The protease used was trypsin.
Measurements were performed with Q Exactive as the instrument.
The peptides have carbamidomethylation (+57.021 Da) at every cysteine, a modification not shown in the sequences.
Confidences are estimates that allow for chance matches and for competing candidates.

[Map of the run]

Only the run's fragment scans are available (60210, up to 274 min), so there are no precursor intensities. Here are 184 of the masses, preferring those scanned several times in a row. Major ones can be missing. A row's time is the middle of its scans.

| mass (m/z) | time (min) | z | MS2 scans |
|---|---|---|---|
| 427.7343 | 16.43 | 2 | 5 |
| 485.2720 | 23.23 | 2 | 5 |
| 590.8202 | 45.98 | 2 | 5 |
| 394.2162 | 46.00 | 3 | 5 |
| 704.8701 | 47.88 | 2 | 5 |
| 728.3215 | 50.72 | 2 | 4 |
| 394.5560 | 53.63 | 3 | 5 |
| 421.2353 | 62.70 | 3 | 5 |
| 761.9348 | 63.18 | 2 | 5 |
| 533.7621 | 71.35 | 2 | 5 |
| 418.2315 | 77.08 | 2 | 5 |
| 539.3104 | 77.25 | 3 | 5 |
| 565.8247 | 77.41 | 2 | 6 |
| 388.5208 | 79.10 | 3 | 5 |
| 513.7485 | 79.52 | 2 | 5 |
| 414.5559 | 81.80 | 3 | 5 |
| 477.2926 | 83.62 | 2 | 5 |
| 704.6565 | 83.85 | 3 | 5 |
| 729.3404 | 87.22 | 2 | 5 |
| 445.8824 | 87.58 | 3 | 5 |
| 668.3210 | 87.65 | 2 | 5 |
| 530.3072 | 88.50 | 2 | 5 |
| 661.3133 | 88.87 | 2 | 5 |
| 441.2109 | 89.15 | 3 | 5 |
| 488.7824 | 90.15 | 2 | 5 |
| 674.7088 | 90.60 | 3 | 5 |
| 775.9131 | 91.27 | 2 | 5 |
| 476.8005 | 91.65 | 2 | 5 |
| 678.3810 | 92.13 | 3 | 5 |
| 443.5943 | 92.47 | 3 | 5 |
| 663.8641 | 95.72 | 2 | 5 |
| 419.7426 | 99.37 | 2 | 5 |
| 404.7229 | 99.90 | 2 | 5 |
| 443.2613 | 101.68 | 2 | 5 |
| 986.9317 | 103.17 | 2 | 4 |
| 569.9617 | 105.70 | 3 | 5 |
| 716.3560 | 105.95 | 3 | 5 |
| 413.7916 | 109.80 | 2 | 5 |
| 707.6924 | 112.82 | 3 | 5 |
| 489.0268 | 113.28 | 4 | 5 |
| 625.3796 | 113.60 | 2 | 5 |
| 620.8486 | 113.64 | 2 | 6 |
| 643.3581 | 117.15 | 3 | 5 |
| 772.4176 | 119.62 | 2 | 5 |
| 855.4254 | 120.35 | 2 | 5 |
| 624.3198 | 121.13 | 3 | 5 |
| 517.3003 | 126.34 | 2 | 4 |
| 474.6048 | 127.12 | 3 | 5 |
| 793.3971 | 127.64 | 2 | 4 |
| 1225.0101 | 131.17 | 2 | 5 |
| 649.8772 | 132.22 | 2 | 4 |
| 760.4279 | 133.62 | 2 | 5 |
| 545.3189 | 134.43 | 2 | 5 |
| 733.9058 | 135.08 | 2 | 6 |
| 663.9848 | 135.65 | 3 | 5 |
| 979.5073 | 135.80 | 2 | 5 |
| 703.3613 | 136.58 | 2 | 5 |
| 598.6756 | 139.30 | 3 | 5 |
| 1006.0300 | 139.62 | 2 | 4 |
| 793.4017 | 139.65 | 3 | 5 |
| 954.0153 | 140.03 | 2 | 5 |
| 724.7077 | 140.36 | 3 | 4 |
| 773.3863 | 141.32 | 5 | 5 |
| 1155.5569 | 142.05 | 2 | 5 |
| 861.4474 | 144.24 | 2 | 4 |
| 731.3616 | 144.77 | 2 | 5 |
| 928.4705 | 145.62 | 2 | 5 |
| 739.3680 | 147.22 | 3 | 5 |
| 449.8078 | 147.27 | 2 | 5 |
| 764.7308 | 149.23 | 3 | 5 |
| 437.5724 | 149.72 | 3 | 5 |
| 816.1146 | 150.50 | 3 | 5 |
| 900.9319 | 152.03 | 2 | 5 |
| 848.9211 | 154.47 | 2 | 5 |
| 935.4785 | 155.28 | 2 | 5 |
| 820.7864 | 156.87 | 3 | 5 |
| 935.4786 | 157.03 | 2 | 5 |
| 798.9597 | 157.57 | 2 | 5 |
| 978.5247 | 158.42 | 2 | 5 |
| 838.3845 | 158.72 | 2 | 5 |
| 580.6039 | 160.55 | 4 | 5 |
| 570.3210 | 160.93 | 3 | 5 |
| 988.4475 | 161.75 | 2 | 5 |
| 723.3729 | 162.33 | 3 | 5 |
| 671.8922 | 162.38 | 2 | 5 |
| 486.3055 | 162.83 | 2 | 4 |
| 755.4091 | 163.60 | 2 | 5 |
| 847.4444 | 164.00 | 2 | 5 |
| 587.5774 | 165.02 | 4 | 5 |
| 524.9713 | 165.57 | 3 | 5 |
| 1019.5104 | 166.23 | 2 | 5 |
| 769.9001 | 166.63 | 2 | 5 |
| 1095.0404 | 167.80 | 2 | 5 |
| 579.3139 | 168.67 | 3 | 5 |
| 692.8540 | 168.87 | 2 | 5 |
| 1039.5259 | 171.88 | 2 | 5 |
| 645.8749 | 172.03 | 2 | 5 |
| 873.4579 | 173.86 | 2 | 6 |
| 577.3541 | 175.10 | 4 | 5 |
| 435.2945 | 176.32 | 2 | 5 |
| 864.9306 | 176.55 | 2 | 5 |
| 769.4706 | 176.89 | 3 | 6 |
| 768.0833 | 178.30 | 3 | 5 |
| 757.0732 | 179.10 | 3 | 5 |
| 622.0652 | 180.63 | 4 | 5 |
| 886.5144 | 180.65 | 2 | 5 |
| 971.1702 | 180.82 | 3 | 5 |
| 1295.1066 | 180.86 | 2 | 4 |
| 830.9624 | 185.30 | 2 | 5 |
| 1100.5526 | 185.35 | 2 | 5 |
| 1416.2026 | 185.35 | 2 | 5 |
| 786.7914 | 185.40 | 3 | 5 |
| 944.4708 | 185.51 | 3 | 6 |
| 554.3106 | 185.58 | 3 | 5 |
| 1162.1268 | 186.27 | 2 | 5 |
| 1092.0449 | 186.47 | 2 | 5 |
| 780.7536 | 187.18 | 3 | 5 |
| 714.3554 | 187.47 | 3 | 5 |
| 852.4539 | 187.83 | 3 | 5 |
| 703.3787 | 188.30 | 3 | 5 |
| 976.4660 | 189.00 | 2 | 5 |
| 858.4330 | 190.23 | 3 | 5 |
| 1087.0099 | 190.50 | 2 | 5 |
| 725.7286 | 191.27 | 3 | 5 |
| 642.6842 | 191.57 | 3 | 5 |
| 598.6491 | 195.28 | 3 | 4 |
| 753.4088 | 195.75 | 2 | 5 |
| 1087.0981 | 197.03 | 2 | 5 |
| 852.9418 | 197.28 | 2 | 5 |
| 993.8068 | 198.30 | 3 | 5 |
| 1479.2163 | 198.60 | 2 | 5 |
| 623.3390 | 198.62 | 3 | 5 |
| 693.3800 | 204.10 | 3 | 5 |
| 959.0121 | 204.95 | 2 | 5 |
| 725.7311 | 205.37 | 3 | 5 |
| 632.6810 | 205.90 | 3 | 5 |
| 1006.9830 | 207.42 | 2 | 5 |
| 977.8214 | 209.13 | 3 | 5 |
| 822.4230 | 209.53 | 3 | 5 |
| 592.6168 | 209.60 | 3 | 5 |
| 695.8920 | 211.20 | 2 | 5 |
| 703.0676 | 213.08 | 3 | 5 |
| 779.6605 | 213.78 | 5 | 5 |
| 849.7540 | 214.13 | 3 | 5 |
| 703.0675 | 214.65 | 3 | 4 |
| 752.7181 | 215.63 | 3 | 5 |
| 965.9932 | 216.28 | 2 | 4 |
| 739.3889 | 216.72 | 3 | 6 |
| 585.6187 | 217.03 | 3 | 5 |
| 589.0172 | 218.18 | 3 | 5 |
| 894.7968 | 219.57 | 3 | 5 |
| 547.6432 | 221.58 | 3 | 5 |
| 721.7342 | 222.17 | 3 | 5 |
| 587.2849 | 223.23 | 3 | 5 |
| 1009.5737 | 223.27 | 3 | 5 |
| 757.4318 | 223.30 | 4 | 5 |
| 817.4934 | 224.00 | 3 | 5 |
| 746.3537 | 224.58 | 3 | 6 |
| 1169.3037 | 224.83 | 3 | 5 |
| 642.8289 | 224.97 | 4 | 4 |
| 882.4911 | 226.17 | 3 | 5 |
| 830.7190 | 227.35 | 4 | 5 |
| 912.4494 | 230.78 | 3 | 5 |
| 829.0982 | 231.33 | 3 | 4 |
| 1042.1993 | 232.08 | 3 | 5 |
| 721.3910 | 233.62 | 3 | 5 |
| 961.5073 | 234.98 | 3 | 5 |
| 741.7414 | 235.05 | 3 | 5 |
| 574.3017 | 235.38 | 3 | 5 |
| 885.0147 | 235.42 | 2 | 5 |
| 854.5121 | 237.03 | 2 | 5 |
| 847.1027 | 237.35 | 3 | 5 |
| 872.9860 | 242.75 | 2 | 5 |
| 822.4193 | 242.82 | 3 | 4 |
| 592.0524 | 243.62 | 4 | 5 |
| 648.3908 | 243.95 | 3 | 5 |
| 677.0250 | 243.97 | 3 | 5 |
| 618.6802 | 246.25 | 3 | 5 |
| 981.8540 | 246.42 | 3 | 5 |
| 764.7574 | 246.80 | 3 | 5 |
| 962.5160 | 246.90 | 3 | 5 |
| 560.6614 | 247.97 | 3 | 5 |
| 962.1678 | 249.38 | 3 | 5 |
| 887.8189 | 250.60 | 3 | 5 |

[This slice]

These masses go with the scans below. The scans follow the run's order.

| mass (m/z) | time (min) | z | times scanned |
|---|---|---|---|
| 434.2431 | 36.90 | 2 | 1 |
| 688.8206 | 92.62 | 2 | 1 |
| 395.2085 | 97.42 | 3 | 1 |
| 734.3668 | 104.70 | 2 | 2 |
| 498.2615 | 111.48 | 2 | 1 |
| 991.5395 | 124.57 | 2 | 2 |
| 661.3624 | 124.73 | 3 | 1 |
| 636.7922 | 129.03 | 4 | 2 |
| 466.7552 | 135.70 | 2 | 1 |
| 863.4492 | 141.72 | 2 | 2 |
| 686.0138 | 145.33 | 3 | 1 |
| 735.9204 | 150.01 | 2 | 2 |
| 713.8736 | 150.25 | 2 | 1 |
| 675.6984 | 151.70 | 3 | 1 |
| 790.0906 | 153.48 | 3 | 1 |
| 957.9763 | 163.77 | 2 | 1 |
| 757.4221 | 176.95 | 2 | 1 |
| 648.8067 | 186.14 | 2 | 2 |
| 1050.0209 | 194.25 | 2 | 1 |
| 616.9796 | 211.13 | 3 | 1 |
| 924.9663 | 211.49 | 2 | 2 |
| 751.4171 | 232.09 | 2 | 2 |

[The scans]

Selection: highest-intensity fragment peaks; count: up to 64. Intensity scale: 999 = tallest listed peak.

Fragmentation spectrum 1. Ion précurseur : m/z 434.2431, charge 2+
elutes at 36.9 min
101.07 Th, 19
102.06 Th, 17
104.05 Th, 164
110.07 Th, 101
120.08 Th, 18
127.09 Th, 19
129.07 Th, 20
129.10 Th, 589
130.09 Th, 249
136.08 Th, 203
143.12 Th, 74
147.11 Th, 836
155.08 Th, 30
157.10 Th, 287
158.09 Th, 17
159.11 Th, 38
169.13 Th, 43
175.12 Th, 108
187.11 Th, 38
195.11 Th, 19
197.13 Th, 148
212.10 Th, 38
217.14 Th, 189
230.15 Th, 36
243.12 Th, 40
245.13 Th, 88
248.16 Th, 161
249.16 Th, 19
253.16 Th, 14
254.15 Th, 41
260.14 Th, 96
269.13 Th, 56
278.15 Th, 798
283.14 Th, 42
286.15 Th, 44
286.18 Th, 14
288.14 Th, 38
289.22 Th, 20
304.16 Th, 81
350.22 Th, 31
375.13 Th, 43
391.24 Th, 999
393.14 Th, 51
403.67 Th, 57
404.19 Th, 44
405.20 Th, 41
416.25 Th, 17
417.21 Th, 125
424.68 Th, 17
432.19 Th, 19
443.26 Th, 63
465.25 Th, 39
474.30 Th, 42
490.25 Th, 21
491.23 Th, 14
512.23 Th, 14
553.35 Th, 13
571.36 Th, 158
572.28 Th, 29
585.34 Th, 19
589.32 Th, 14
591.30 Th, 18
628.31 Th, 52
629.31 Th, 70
Peaks accounted for: no assignments
Suggested sequence: unassigned

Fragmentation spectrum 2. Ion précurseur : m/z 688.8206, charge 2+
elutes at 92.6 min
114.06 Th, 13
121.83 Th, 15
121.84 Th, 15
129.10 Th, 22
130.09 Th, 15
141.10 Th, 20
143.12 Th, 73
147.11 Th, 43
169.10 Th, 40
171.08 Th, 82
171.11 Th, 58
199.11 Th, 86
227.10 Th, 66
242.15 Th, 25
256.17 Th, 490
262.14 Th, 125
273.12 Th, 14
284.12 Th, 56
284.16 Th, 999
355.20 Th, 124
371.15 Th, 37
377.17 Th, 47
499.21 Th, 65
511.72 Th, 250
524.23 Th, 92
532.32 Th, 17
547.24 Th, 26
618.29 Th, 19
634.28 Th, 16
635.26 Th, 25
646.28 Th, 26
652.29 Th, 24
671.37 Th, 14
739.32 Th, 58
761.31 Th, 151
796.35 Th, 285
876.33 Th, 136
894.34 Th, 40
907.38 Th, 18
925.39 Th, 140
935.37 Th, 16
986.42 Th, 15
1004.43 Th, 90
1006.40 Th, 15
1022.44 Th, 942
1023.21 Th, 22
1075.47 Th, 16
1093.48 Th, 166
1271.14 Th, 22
Peaks accounted for: no assignments
Suggested sequence: no confident match

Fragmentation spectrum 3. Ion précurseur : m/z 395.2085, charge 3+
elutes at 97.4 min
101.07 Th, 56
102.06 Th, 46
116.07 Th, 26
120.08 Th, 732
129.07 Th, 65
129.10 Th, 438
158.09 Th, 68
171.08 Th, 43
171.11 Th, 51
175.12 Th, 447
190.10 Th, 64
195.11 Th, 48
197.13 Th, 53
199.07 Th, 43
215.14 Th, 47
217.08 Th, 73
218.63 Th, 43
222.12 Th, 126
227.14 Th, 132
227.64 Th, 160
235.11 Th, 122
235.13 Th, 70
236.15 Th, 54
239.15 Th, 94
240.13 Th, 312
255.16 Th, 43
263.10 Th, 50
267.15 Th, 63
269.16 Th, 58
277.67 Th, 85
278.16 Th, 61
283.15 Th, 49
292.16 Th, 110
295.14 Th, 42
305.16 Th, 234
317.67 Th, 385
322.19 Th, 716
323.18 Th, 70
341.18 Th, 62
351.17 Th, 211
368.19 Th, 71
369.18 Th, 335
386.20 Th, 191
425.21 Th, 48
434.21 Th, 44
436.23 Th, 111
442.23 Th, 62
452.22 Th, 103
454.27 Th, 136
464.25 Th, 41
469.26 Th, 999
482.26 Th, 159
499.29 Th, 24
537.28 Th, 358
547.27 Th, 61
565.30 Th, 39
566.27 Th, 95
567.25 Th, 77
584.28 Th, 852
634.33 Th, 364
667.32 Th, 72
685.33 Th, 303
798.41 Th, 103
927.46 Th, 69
Peaks accounted for:
- 101.07: a1
- 102.06: imm. E
- 120.08: b2-H2O++
- 158.09: y1-NH3
- 175.12: y1
- 197.13: internal IT-H2O
- 199.07: internal TD-H2O
- 215.14: internal IT
- 217.08: internal TD
- 235.11: internal DF-CO
- 235.13: y3++
- 239.15: b2-H2O
- 240.13: b2-NH3
- 263.10: internal DF
- 267.15: internal FF-CO
- 292.16: b5-NH3++
- 295.14: internal FF
- 305.16: y2-NH3
- 322.19: y2
- 368.19: b3-H2O
- 369.18: b3-NH3
- 386.20: b3
- 469.26: y3
- 482.26: b4-NH3
- 499.29: b4
- 566.27: y4-H2O
- 567.25: y4-NH3
- 584.28: y4
- 667.32: y5-H2O
- 685.33: y5
- 798.41: y6
- 927.46: y7
Suggested sequence: QKEITDFFR (99%)

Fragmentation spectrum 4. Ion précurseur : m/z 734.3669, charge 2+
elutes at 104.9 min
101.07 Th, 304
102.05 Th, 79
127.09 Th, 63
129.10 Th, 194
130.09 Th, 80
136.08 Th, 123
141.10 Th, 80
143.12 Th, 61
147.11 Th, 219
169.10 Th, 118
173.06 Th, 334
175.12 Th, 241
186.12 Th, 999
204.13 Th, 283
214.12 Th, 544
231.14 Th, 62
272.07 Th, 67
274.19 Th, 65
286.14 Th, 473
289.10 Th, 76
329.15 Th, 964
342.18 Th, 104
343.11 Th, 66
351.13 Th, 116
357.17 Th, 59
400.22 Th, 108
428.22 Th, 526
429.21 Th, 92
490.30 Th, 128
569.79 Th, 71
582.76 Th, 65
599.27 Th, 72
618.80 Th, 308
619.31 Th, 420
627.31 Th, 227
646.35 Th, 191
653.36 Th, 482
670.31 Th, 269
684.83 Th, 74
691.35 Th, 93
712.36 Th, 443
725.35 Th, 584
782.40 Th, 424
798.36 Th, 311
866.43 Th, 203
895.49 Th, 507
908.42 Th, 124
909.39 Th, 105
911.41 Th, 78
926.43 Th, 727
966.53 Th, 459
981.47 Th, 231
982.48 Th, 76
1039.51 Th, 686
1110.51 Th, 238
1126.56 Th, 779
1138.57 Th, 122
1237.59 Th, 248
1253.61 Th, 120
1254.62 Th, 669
Peaks accounted for:
- 101.07: imm. Q
- 102.05: imm. E
- 136.08: imm. Y
- 175.12: y1
- 186.12: a2
- 214.12: b2
- 289.10: internal QC
- 342.18: b3
- 490.30: y4
- 618.80: y10-H2O++
- 619.31: y10-H2O++ 13C
- 653.36: y5
- 782.40: y6
- 895.49: y7
- 966.53: y8
- 1126.56: y9
- 1237.59: y10-NH3
- 1254.62: y10
Suggested sequence: NVQCALEYTTLR (99%)

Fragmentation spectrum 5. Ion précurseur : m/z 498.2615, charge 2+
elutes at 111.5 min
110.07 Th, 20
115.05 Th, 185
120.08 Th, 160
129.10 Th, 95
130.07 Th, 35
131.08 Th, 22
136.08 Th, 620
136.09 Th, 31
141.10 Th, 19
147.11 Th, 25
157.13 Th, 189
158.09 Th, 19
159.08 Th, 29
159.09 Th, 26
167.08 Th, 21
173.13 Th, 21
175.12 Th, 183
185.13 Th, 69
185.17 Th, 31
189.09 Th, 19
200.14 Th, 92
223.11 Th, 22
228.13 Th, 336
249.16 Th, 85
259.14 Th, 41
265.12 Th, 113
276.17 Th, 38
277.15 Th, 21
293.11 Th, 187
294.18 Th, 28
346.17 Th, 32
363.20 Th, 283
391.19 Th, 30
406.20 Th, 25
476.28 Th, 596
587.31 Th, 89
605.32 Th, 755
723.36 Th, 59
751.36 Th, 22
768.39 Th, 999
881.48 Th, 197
Peaks accounted for:
- 115.05: b1
- 136.08: imm. Y
- 158.09: y1-NH3
- 175.12: y1
- 189.09: internal ST
- 200.14: a2
- 228.13: b2
- 249.16: internal LY-CO
- 259.14: y2-NH3
- 265.12: internal YE-CO
- 276.17: y2
- 277.15: internal LY
- 293.11: internal YE
- 346.17: y3-NH3
- 363.20: y3
- 391.19: b3
- 406.20: internal LYE
- 476.28: y4
- 587.31: y5-H2O
- 605.32: y5
- 751.36: y6-NH3
- 768.39: y6
- 881.48: y7
Suggested sequence: (carb)-ALYEISTR (90%)

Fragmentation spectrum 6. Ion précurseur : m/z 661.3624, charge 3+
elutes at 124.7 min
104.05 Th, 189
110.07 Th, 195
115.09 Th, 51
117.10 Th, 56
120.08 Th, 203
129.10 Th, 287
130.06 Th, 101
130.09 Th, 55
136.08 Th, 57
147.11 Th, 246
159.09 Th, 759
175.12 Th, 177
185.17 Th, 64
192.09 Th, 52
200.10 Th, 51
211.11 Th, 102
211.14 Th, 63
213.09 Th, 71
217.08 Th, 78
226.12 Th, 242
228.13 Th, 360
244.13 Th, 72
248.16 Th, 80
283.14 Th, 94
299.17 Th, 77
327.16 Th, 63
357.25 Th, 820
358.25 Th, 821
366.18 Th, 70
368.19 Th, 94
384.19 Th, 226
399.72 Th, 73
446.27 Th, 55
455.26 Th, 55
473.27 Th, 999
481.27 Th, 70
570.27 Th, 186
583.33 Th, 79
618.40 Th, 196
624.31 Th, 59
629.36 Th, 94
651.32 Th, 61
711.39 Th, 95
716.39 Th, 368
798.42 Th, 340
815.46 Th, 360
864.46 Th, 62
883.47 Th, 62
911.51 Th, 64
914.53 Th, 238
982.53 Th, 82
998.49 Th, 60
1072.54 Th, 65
Peaks accounted for:
- 129.10: y1-H2O
- 130.09: y1-NH3
- 147.11: y1
- 159.09: imm. W
- 200.10: internal QA
- 211.11: b2-NH3
- 211.14: internal IP
- 226.12: internal PQ
- 228.13: b2
- 244.13: internal VSG
- 248.16: y2
- 283.14: internal PAN
- 299.17: b3
- 327.16: internal PQT
- 368.19: b4-H2O
- 384.19: internal PANT
- 399.72: y8-NH3++
- 455.26: y4-H2O
- 473.27: y4
- 481.27: b5-H2O
- 570.27: internal PANTW
- 629.36: y6
- 716.39: y7
- 798.42: y8-NH3
- 815.46: y8
- 864.46: b9-H2O
- 914.53: y9
Suggested sequence: VQASIPANTWVVSGVPQTK (99%)

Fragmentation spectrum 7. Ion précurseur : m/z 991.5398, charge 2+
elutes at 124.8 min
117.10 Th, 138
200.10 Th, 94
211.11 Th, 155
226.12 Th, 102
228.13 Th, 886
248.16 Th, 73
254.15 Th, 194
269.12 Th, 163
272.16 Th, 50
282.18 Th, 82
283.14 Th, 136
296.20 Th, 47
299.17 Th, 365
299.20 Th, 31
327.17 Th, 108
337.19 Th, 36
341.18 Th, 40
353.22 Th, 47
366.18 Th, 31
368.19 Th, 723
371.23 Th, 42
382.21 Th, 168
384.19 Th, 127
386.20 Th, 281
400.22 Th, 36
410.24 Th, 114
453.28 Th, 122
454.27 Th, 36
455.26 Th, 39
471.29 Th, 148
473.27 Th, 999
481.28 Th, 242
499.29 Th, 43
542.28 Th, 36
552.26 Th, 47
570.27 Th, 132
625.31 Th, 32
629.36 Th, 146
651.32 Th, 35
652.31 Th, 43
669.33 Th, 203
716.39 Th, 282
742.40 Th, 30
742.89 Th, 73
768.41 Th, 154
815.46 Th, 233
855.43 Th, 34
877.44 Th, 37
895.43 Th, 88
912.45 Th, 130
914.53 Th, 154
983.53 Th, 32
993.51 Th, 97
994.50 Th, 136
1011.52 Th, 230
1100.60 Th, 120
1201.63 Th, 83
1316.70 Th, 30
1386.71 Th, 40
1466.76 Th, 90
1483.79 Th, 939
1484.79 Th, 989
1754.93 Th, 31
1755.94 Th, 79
Same neutral mass as scan 6, in a different charge state and at about the same time. The peaks in common include that scan's b2, b3, y2, y4, y6, y7, y8 and y9.
Peaks accounted for:
- 200.10: internal QA
- 211.11: b2-NH3
- 226.12: internal PQ
- 228.13: b2
- 248.16: y2
- 254.15: internal GVP
- 272.16: internal ASI
- 282.18: internal IPA
- 283.14: internal PAN
- 299.17: b3
- 327.17: internal PQT
- 341.18: internal SGVP
- 368.19: b4-H2O
- 382.21: internal GVPQ
- 384.19: internal PANT
- 386.20: b4
- 400.22: internal QASI
- 455.26: y4-H2O
- 471.29: a5
- 473.27: y4
- 481.28: b5-H2O
- 499.29: b5
- 570.27: internal PANTW
- 629.36: y6
- 669.33: internal PANTWV
- 716.39: y7
- 742.40: y14++
- 815.46: y8
- 914.53: y9
- 1100.60: y10
- 1466.76: y14-NH3
- 1483.79: y14
- 1484.79: y14 13C
- 1754.93: y17
Suggested sequence: VQASIPANTWVVSGVPQTK (99%)

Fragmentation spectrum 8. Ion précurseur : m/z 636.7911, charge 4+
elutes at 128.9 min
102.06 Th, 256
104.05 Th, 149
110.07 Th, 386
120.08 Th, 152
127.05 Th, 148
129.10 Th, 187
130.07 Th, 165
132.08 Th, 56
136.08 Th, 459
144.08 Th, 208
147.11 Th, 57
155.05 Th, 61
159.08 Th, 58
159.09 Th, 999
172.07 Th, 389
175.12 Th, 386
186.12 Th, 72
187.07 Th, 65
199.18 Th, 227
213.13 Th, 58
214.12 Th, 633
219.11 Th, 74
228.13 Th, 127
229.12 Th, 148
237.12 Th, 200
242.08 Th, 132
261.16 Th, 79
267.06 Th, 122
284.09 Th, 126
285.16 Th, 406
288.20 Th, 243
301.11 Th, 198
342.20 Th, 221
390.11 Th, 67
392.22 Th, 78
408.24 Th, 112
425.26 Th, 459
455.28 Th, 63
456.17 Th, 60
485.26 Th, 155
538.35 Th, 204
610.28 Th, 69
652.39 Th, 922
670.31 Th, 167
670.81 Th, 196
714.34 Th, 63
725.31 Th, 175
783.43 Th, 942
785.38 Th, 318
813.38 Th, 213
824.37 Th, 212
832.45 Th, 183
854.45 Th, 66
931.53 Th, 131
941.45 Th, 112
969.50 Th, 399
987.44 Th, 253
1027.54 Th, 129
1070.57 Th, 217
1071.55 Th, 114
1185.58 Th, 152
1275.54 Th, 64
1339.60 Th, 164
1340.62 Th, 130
Peaks accounted for:
- 102.06: imm. E
- 104.05: imm. M
- 110.07: imm. H
- 136.08: imm. Y
- 144.08: a2
- 155.05: b2-NH3
- 159.08: internal GE-CO
- 159.09: imm. W
- 172.07: b2
- 175.12: y1
- 186.12: internal VN-CO
- 187.07: internal GE
- 213.13: y3++
- 214.12: internal VN
- 228.13: internal NI
- 284.09: b3-NH3
- 288.20: y2
- 301.11: b3
- 390.11: internal NCD
- 392.22: y6++
- 408.24: y3-NH3
- 425.26: y3
- 485.26: y7++
- 538.35: y4
- 652.39: y5
- 783.43: y6
- 969.50: y7
- 1185.58: y9
Suggested sequence: NGETYNGHLVNCDTWMNIHLR (99%)

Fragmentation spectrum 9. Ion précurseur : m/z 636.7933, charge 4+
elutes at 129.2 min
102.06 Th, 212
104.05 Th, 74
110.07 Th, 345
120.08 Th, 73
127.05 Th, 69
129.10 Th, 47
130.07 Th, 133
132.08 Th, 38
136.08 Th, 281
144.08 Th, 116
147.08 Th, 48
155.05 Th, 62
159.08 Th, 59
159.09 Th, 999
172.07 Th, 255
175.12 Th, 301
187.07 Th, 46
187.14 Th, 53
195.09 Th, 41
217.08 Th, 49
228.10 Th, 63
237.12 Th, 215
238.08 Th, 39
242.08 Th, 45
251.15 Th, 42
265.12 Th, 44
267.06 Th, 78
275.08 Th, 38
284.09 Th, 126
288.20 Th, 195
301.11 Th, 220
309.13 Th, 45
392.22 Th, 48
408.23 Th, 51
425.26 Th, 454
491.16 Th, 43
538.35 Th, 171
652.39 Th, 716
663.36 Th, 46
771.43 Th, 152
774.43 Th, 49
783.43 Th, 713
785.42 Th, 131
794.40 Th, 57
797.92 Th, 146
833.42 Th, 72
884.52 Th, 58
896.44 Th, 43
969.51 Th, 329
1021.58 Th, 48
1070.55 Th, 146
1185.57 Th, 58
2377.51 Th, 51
Same precursor as scan 8 and at about the same time. Shared peaks include that scan's y2, y3, y4, y5, y6, y6++, y7 and y9.
Peaks accounted for:
- 102.06: imm. E
- 104.05: imm. M
- 110.07: imm. H
- 136.08: imm. Y
- 144.08: a2
- 155.05: b2-NH3
- 159.08: internal GE-CO
- 159.09: imm. W
- 172.07: b2
- 175.12: y1
- 187.07: internal GE
- 195.09: internal GH
- 217.08: internal DT
- 237.12: internal TY-CO
- 251.15: internal HL
- 265.12: internal TY
- 275.08: internal NC
- 284.09: b3-NH3
- 288.20: y2
- 301.11: b3
- 309.13: internal NGH
- 392.22: y6++
- 408.23: y3-NH3
- 425.26: y3
- 491.16: internal NCDT
- 538.35: y4
- 652.39: y5
- 783.43: y6
- 969.51: y7
- 1070.55: y8
- 1185.57: y9
Suggested sequence: NGETYNGHLVNCDTWMNIHLR (99%)

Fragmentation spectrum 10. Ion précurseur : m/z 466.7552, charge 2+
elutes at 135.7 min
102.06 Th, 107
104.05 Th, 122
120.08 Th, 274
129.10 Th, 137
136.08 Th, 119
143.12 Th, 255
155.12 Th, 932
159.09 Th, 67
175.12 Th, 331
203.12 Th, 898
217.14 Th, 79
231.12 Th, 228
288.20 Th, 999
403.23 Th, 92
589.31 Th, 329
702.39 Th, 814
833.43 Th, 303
Peaks accounted for:
- 104.05: imm. M
- 159.09: imm. W
- 175.12: y1
- 203.12: a2
- 231.12: b2
- 288.20: y2
- 403.23: y3
- 589.31: y4
- 702.39: y5
- 833.43: y6
Suggested sequence: VMLWDLR (99%)

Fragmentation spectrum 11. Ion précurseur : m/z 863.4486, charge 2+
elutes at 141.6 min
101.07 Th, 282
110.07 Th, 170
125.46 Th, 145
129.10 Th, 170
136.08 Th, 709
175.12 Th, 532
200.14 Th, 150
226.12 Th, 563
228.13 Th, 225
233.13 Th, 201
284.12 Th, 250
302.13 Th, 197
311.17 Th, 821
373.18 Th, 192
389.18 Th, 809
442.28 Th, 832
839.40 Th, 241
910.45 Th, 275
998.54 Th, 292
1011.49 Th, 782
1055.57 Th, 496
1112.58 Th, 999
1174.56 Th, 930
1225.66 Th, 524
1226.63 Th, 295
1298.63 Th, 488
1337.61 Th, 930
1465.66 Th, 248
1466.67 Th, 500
Peaks accounted for: no assignments
Suggested sequence: unidentified

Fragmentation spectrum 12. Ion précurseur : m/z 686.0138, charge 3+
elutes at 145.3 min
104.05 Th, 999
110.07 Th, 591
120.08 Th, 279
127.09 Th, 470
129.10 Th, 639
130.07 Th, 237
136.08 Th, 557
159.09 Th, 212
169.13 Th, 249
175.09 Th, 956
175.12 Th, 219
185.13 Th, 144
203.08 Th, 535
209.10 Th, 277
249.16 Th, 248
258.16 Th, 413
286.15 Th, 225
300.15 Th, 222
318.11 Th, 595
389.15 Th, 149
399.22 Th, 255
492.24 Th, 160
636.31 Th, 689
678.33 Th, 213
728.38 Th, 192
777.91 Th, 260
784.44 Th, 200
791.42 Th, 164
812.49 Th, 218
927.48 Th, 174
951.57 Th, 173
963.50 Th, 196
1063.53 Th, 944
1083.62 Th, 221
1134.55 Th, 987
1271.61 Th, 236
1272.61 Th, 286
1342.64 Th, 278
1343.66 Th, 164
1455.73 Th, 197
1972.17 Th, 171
Peaks accounted for:
- 104.05: imm. M
- 110.07: imm. H
- 159.09: imm. W
- 175.09: a2
- 175.12: y1
- 185.13: internal AL
- 203.08: b2
- 209.10: internal AH
- 300.15: internal DAL
- 318.11: b3
- 389.15: b4
- 399.22: internal DALV
- 492.24: y4
- 636.31: y12++
- 678.33: y5
- 728.38: y14++
- 777.91: y15++
- 791.42: y6
- 927.48: y18++
- 1063.53: y10
- 1134.55: y11
- 1271.61: y12
- 1272.61: y12 13C
- 1342.64: y13
- 1455.73: y14
Suggested sequence: MADALVIAHAGGSALWESTR (99%)

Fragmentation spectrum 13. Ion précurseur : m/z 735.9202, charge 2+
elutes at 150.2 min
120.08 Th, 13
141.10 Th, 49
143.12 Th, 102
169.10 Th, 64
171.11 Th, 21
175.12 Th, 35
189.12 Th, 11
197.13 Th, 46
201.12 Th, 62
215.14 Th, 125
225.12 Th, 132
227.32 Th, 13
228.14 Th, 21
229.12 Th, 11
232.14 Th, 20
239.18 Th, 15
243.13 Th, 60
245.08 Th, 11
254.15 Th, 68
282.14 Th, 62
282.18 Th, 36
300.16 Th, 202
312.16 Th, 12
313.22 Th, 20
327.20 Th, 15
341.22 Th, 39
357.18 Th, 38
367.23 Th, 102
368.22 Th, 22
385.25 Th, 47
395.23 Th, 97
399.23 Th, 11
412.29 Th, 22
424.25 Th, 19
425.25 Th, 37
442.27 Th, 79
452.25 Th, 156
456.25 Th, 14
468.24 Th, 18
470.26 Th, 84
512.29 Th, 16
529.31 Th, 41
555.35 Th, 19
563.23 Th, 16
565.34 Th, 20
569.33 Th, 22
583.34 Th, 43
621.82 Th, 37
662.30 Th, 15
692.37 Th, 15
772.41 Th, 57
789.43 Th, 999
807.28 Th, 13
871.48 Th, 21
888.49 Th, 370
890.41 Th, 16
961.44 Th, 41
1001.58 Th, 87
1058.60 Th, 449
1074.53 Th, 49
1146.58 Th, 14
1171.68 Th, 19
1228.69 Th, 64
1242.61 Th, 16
Peaks accounted for:
- 143.12: internal LG-CO
- 171.11: internal LG
- 175.12: y1
- 197.13: internal VP
- 215.14: a2
- 225.12: b2-H2O
- 228.14: internal GIG
- 232.14: y2
- 243.13: b2
- 282.14: b3-H2O
- 300.16: b3
- 341.22: internal LGIG
- 367.23: internal GIVP
- 395.23: b4-H2O
- 425.25: y4-NH3
- 442.27: y4
- 452.25: b5-H2O
- 470.26: b5
- 529.31: y5
- 555.35: a6
- 565.34: b6-H2O
- 583.34: b6
- 692.37: y6
- 789.43: y7
- 888.49: y8
- 1001.58: y9
- 1058.60: y10
- 1171.68: y11
- 1228.69: y12
Suggested sequence: ELGIGIVPYSPIGR (99%)

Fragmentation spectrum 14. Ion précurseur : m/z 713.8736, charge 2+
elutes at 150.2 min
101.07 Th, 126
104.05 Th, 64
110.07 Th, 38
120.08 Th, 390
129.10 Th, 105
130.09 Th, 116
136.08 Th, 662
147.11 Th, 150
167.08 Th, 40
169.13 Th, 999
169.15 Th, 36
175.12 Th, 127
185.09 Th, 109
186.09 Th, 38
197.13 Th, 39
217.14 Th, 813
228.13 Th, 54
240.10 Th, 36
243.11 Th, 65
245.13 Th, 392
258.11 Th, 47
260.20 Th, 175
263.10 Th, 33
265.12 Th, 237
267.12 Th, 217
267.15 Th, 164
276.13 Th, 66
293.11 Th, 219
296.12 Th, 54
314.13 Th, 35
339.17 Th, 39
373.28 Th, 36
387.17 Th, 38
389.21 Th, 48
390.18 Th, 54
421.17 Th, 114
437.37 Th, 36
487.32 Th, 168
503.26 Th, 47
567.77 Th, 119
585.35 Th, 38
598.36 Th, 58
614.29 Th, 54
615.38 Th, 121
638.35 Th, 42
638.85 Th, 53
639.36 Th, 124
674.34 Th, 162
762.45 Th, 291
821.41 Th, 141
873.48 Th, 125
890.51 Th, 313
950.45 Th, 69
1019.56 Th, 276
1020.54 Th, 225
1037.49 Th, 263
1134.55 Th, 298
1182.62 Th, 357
Peaks accounted for:
- 101.07: imm. Q
- 104.05: imm. M
- 120.08: imm. F
- 129.10: y1-H2O
- 130.09: y1-NH3
- 136.08: imm. Y
- 147.11: y1
- 217.14: a2
- 228.13: internal NI
- 240.10: internal EQ-H2O
- 243.11: internal QN
- 245.13: b2
- 258.11: internal EQ
- 260.20: y2
- 265.12: internal YE-CO
- 276.13: internal QF
- 293.11: internal YE
- 373.28: y3
- 390.18: b3-H2O
- 421.17: internal YEQ
- 487.32: y4
- 503.26: internal FQNI
- 598.36: y5-NH3
- 615.38: y5
- 762.45: y6
- 873.48: y7-NH3
- 890.51: y7
- 1019.56: y8
- 1182.62: y9
Suggested sequence: LMYEQFQNILK (99%)

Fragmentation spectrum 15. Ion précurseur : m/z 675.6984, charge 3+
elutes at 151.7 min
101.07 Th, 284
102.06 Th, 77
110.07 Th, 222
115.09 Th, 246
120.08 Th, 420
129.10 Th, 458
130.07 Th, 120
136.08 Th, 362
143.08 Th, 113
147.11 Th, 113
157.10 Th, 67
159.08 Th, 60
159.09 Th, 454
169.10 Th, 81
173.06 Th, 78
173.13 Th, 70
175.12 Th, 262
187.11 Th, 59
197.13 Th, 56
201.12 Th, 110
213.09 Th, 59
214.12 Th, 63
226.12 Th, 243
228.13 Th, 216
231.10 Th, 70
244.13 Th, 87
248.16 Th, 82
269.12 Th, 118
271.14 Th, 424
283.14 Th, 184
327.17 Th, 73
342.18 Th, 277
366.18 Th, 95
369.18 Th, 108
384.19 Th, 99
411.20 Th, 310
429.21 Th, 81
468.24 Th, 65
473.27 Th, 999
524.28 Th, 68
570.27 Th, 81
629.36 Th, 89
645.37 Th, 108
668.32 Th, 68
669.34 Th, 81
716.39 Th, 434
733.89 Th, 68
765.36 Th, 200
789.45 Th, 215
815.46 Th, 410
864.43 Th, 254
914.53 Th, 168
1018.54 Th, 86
Relative to scan 6, this peptide measures about 43.01 Da heavier. Recurring here: that scan's y1, y2, y4, y6, y7, y8 and y9. Moved by the same mass: that scan's b2 to 271.14, b3 to 342.18.
Peaks accounted for:
- 101.07: imm. Q
- 115.09: a1
- 129.10: y1-H2O
- 143.08: b1
- 147.11: y1
- 157.10: internal GV
- 159.08: internal AS
- 159.09: imm. W
- 169.10: internal PA
- 173.13: internal SI-CO
- 187.11: internal VS
- 197.13: internal VP
- 201.12: internal SI
- 226.12: internal PQ
- 228.13: y4-H2O++
- 244.13: internal VSG
- 248.16: y2
- 271.14: b2
- 283.14: internal PAN
- 327.17: internal PQT
- 342.18: b3
- 384.19: internal PANT
- 411.20: b4-H2O
- 429.21: b4
- 473.27: y4
- 524.28: b5-H2O
- 570.27: internal PANTW
- 629.36: y6
- 669.34: internal PANTWV
- 716.39: y7
- 733.89: y14-NH3++
- 815.46: y8
- 914.53: y9
Suggested sequence: (carb)-VQASIPANTWVVSGVPQTK (85%) or other (15%)

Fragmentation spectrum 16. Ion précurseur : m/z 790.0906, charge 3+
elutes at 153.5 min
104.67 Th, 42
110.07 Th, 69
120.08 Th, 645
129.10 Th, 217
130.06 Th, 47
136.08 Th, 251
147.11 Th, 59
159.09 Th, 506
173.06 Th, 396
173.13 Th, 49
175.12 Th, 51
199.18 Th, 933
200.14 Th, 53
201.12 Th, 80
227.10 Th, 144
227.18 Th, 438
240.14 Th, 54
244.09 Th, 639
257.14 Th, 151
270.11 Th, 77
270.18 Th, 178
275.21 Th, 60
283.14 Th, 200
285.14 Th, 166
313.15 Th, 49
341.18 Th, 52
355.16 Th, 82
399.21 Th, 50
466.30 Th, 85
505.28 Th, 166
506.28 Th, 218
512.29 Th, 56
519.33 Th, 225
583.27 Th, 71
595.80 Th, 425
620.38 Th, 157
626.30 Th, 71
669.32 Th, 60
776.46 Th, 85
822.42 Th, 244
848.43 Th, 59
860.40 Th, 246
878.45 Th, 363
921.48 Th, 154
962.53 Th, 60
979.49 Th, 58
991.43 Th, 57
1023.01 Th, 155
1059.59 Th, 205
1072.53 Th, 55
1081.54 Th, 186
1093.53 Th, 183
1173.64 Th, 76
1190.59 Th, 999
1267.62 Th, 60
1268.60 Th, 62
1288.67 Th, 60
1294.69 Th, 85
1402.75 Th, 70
Peaks accounted for:
- 120.08: imm. F
- 129.10: y1-H2O
- 147.11: y1
- 159.09: imm. W
- 199.18: a2
- 227.18: b2
- 275.21: y2
- 355.16: internal PEQ
- 466.30: b5-H2O
- 519.33: y4
- 583.27: internal PEQLD
- 620.38: y5
- 776.46: y7
- 878.45: y15++
- 962.53: y8
- 1059.59: y9
- 1173.64: y10
- 1288.67: y11
Suggested sequence: LIVTGEPEQLDNPWGVTPFKK (99%)

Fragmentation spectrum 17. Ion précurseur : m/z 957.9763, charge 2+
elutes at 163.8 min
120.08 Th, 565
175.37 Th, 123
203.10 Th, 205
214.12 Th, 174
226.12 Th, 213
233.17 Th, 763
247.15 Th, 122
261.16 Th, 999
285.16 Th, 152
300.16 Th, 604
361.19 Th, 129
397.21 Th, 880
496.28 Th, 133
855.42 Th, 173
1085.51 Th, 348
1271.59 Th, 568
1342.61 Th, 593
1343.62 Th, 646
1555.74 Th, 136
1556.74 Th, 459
Peaks accounted for:
- 120.08: imm. F
- 203.10: internal TT
- 214.12: internal VGG
- 233.17: a2
- 247.15: internal FV
- 261.16: b2
- 285.16: internal GGVA
- 361.19: internal FVGG
- 496.28: y4
- 855.42: y7
- 1085.51: y9
- 1271.59: y10
- 1342.61: y11
- 1343.62: y11 13C
- 1555.74: y14
Suggested sequence: IFVGGVAWETTEETFTK (90%)

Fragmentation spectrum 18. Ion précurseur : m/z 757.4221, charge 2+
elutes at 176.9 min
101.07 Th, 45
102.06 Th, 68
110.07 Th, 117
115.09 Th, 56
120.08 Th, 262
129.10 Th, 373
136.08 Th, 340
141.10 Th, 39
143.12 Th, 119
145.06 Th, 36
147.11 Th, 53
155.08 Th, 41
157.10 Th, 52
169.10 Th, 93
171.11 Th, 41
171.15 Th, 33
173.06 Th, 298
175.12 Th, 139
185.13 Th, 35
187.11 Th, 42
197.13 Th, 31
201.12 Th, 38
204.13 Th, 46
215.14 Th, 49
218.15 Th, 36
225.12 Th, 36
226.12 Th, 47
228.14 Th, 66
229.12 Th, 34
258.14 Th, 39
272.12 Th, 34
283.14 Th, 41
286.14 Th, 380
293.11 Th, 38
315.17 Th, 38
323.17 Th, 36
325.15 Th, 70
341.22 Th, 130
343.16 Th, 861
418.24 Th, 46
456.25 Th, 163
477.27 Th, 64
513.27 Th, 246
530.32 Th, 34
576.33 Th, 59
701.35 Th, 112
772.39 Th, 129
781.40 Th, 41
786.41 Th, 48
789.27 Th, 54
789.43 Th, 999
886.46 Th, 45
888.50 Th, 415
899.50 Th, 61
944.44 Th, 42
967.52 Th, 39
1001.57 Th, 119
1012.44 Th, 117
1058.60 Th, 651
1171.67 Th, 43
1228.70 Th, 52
Compared with scan 13, this peptide measures about 43.00 Da heavier. Recurring here: that scan's y1, y7, y8, y9, y10, y11 and y12. Shifted by that mass: scan 13's b2 to 286.14, b3 to 343.16, b5 to 513.27.
Peaks accounted for:
- 102.06: imm. E
- 136.08: imm. Y
- 143.12: internal LG-CO
- 145.06: a1
- 171.11: internal LG
- 173.06: b1
- 175.12: y1
- 197.13: internal VP
- 228.14: internal GIG
- 258.14: a2
- 286.14: b2
- 315.17: a3
- 325.15: b3-H2O
- 341.22: internal LGIG
- 343.16: b3
- 456.25: b4
- 513.27: b5
- 772.39: y7-NH3
- 789.43: y7
- 888.50: y8
- 967.52: b9-H2O
- 1001.57: y9
- 1058.60: y10
- 1171.67: y11
- 1228.70: y12
Suggested sequence: (carb)-ELGIGIVPYSPIGR (90%)

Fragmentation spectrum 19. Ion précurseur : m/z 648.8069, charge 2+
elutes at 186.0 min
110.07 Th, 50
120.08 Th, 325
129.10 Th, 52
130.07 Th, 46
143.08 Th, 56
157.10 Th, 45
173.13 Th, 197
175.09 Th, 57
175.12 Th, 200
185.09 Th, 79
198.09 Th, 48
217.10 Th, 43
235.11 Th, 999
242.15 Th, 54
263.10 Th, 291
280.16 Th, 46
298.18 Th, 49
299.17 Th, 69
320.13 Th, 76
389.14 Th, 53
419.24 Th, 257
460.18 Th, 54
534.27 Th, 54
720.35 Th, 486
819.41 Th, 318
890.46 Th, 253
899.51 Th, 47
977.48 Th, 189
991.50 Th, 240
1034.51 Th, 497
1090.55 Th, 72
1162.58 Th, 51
Peaks accounted for:
- 120.08: imm. F
- 175.12: y1
- 235.11: a2
- 263.10: b2
- 320.13: b3
- 389.14: b4-H2O
- 419.24: y3
- 460.18: b5-H2O
- 534.27: y4
- 720.35: y5
- 819.41: y6
- 890.46: y7
- 977.48: y8
- 1034.51: y9
Suggested sequence: DFGSAVWDMIR (99%)

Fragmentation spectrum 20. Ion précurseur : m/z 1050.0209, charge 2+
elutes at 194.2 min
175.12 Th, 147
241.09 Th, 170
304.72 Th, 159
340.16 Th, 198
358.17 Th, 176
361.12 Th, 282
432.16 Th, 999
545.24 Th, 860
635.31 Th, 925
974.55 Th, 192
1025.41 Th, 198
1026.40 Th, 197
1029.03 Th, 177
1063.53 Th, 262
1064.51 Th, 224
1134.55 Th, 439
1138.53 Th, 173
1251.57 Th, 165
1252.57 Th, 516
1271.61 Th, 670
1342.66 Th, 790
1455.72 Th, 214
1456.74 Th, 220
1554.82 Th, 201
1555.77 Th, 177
Peaks accounted for:
- 175.12: y1
- 361.12: b3
- 432.16: b4
- 545.24: b5
- 1063.53: y10
- 1134.55: y11
- 1271.61: y12
- 1342.66: y13
- 1455.72: y14
- 1456.74: y14 13C
- 1554.82: y15
Suggested sequence: (carb)-MADALVIAHAGGSALWESTR (35%) or other (65%)

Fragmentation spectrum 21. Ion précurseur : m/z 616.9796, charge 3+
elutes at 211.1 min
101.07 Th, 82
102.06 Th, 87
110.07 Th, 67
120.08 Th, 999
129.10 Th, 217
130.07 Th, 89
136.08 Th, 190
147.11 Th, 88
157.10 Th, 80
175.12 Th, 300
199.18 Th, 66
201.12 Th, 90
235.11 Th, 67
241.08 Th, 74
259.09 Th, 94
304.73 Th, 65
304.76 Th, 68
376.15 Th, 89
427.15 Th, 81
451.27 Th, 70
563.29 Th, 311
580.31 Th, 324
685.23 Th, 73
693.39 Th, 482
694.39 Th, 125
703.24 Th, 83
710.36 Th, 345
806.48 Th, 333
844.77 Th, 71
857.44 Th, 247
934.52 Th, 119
Peaks accounted for:
- 101.07: imm. Q
- 102.06: a1
- 136.08: imm. Y
- 175.12: y1
- 241.08: b2-H2O
- 259.09: b2
- 427.15: b4-H2O
- 451.27: y3
- 580.31: y4
- 685.23: b6-H2O
- 693.39: y5
- 703.24: b6
- 806.48: y6
Suggested sequence: EEADEEVLQILELYR (99%)

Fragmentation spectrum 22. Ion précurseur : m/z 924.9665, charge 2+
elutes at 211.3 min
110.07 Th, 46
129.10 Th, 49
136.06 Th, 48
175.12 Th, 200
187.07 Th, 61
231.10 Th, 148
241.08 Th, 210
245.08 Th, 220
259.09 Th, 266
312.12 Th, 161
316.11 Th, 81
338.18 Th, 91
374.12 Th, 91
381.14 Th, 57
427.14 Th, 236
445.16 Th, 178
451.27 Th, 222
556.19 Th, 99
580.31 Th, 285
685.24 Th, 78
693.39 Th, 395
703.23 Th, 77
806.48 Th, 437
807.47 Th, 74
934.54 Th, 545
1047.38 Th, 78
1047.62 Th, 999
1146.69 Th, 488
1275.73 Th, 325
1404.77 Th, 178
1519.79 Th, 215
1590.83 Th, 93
The same neutral mass as scan 21, at another charge and at about the same time. Shared peaks include that scan's b2, b6, y1, y3, y4, y5 and y6.
Peaks accounted for:
- 175.12: y1
- 187.07: internal AD
- 231.10: a2
- 241.08: b2-H2O
- 245.08: internal DE
- 259.09: b2
- 312.12: b3-H2O
- 316.11: internal EAD
- 338.18: y2
- 374.12: internal DEE
- 427.14: b4-H2O
- 445.16: b4
- 451.27: y3
- 556.19: b5-H2O
- 580.31: y4
- 685.24: b6-H2O
- 693.39: y5
- 703.23: b6
- 806.48: y6
- 934.54: y7
- 1047.62: y8
- 1146.69: y9
- 1275.73: y10
- 1404.77: y11
- 1519.79: y12
- 1590.83: y13
Suggested sequence: EEADEEVLQILELYR (99%)

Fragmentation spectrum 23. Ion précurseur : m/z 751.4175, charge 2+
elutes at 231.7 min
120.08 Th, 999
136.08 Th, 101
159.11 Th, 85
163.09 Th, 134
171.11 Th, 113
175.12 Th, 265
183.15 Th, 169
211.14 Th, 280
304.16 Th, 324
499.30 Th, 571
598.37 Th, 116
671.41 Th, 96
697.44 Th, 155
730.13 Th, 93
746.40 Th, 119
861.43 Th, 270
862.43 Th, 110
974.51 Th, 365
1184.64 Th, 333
Peaks accounted for:
- 120.08: imm. F
- 171.11: b2
- 175.12: y1
- 183.15: internal PL-CO
- 211.14: internal PL
- 304.16: y2
- 746.40: y6
- 861.43: y7
- 974.51: y8
- 1184.64: y10
Suggested sequence: GLFPLIDTLLDER (99%)

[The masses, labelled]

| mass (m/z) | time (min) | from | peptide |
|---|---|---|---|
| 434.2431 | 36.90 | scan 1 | unknown |
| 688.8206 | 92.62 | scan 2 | unknown |
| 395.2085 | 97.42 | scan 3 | QKEITDFFR |
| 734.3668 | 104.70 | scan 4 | NVQCALEYTTLR |
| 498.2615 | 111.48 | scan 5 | (carb)-ALYEISTR |
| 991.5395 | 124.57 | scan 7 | VQASIPANTWVVSGVPQTK |
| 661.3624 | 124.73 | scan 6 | VQASIPANTWVVSGVPQTK |
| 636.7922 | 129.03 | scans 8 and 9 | NGETYNGHLVNCDTWMNIHLR |
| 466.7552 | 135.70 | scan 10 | VMLWDLR |
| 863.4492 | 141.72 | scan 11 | unknown |
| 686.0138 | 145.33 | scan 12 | MADALVIAHAGGSALWESTR |
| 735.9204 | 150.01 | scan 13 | ELGIGIVPYSPIGR |
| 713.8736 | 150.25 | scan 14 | LMYEQFQNILK |
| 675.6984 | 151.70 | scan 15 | (carb)-VQASIPANTWVVSGVPQTK |
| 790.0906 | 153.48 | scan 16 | LIVTGEPEQLDNPWGVTPFKK |
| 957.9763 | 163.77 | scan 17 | IFVGGVAWETTEETFTK |
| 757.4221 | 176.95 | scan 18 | (carb)-ELGIGIVPYSPIGR |
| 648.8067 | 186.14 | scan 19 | DFGSAVWDMIR |
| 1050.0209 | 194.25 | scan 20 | (carb)-MADALVIAHAGGSALWESTR (only a guess) |
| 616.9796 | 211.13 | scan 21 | EEADEEVLQILELYR |
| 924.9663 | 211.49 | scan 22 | EEADEEVLQILELYR |
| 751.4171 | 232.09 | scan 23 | GLFPLIDTLLDER |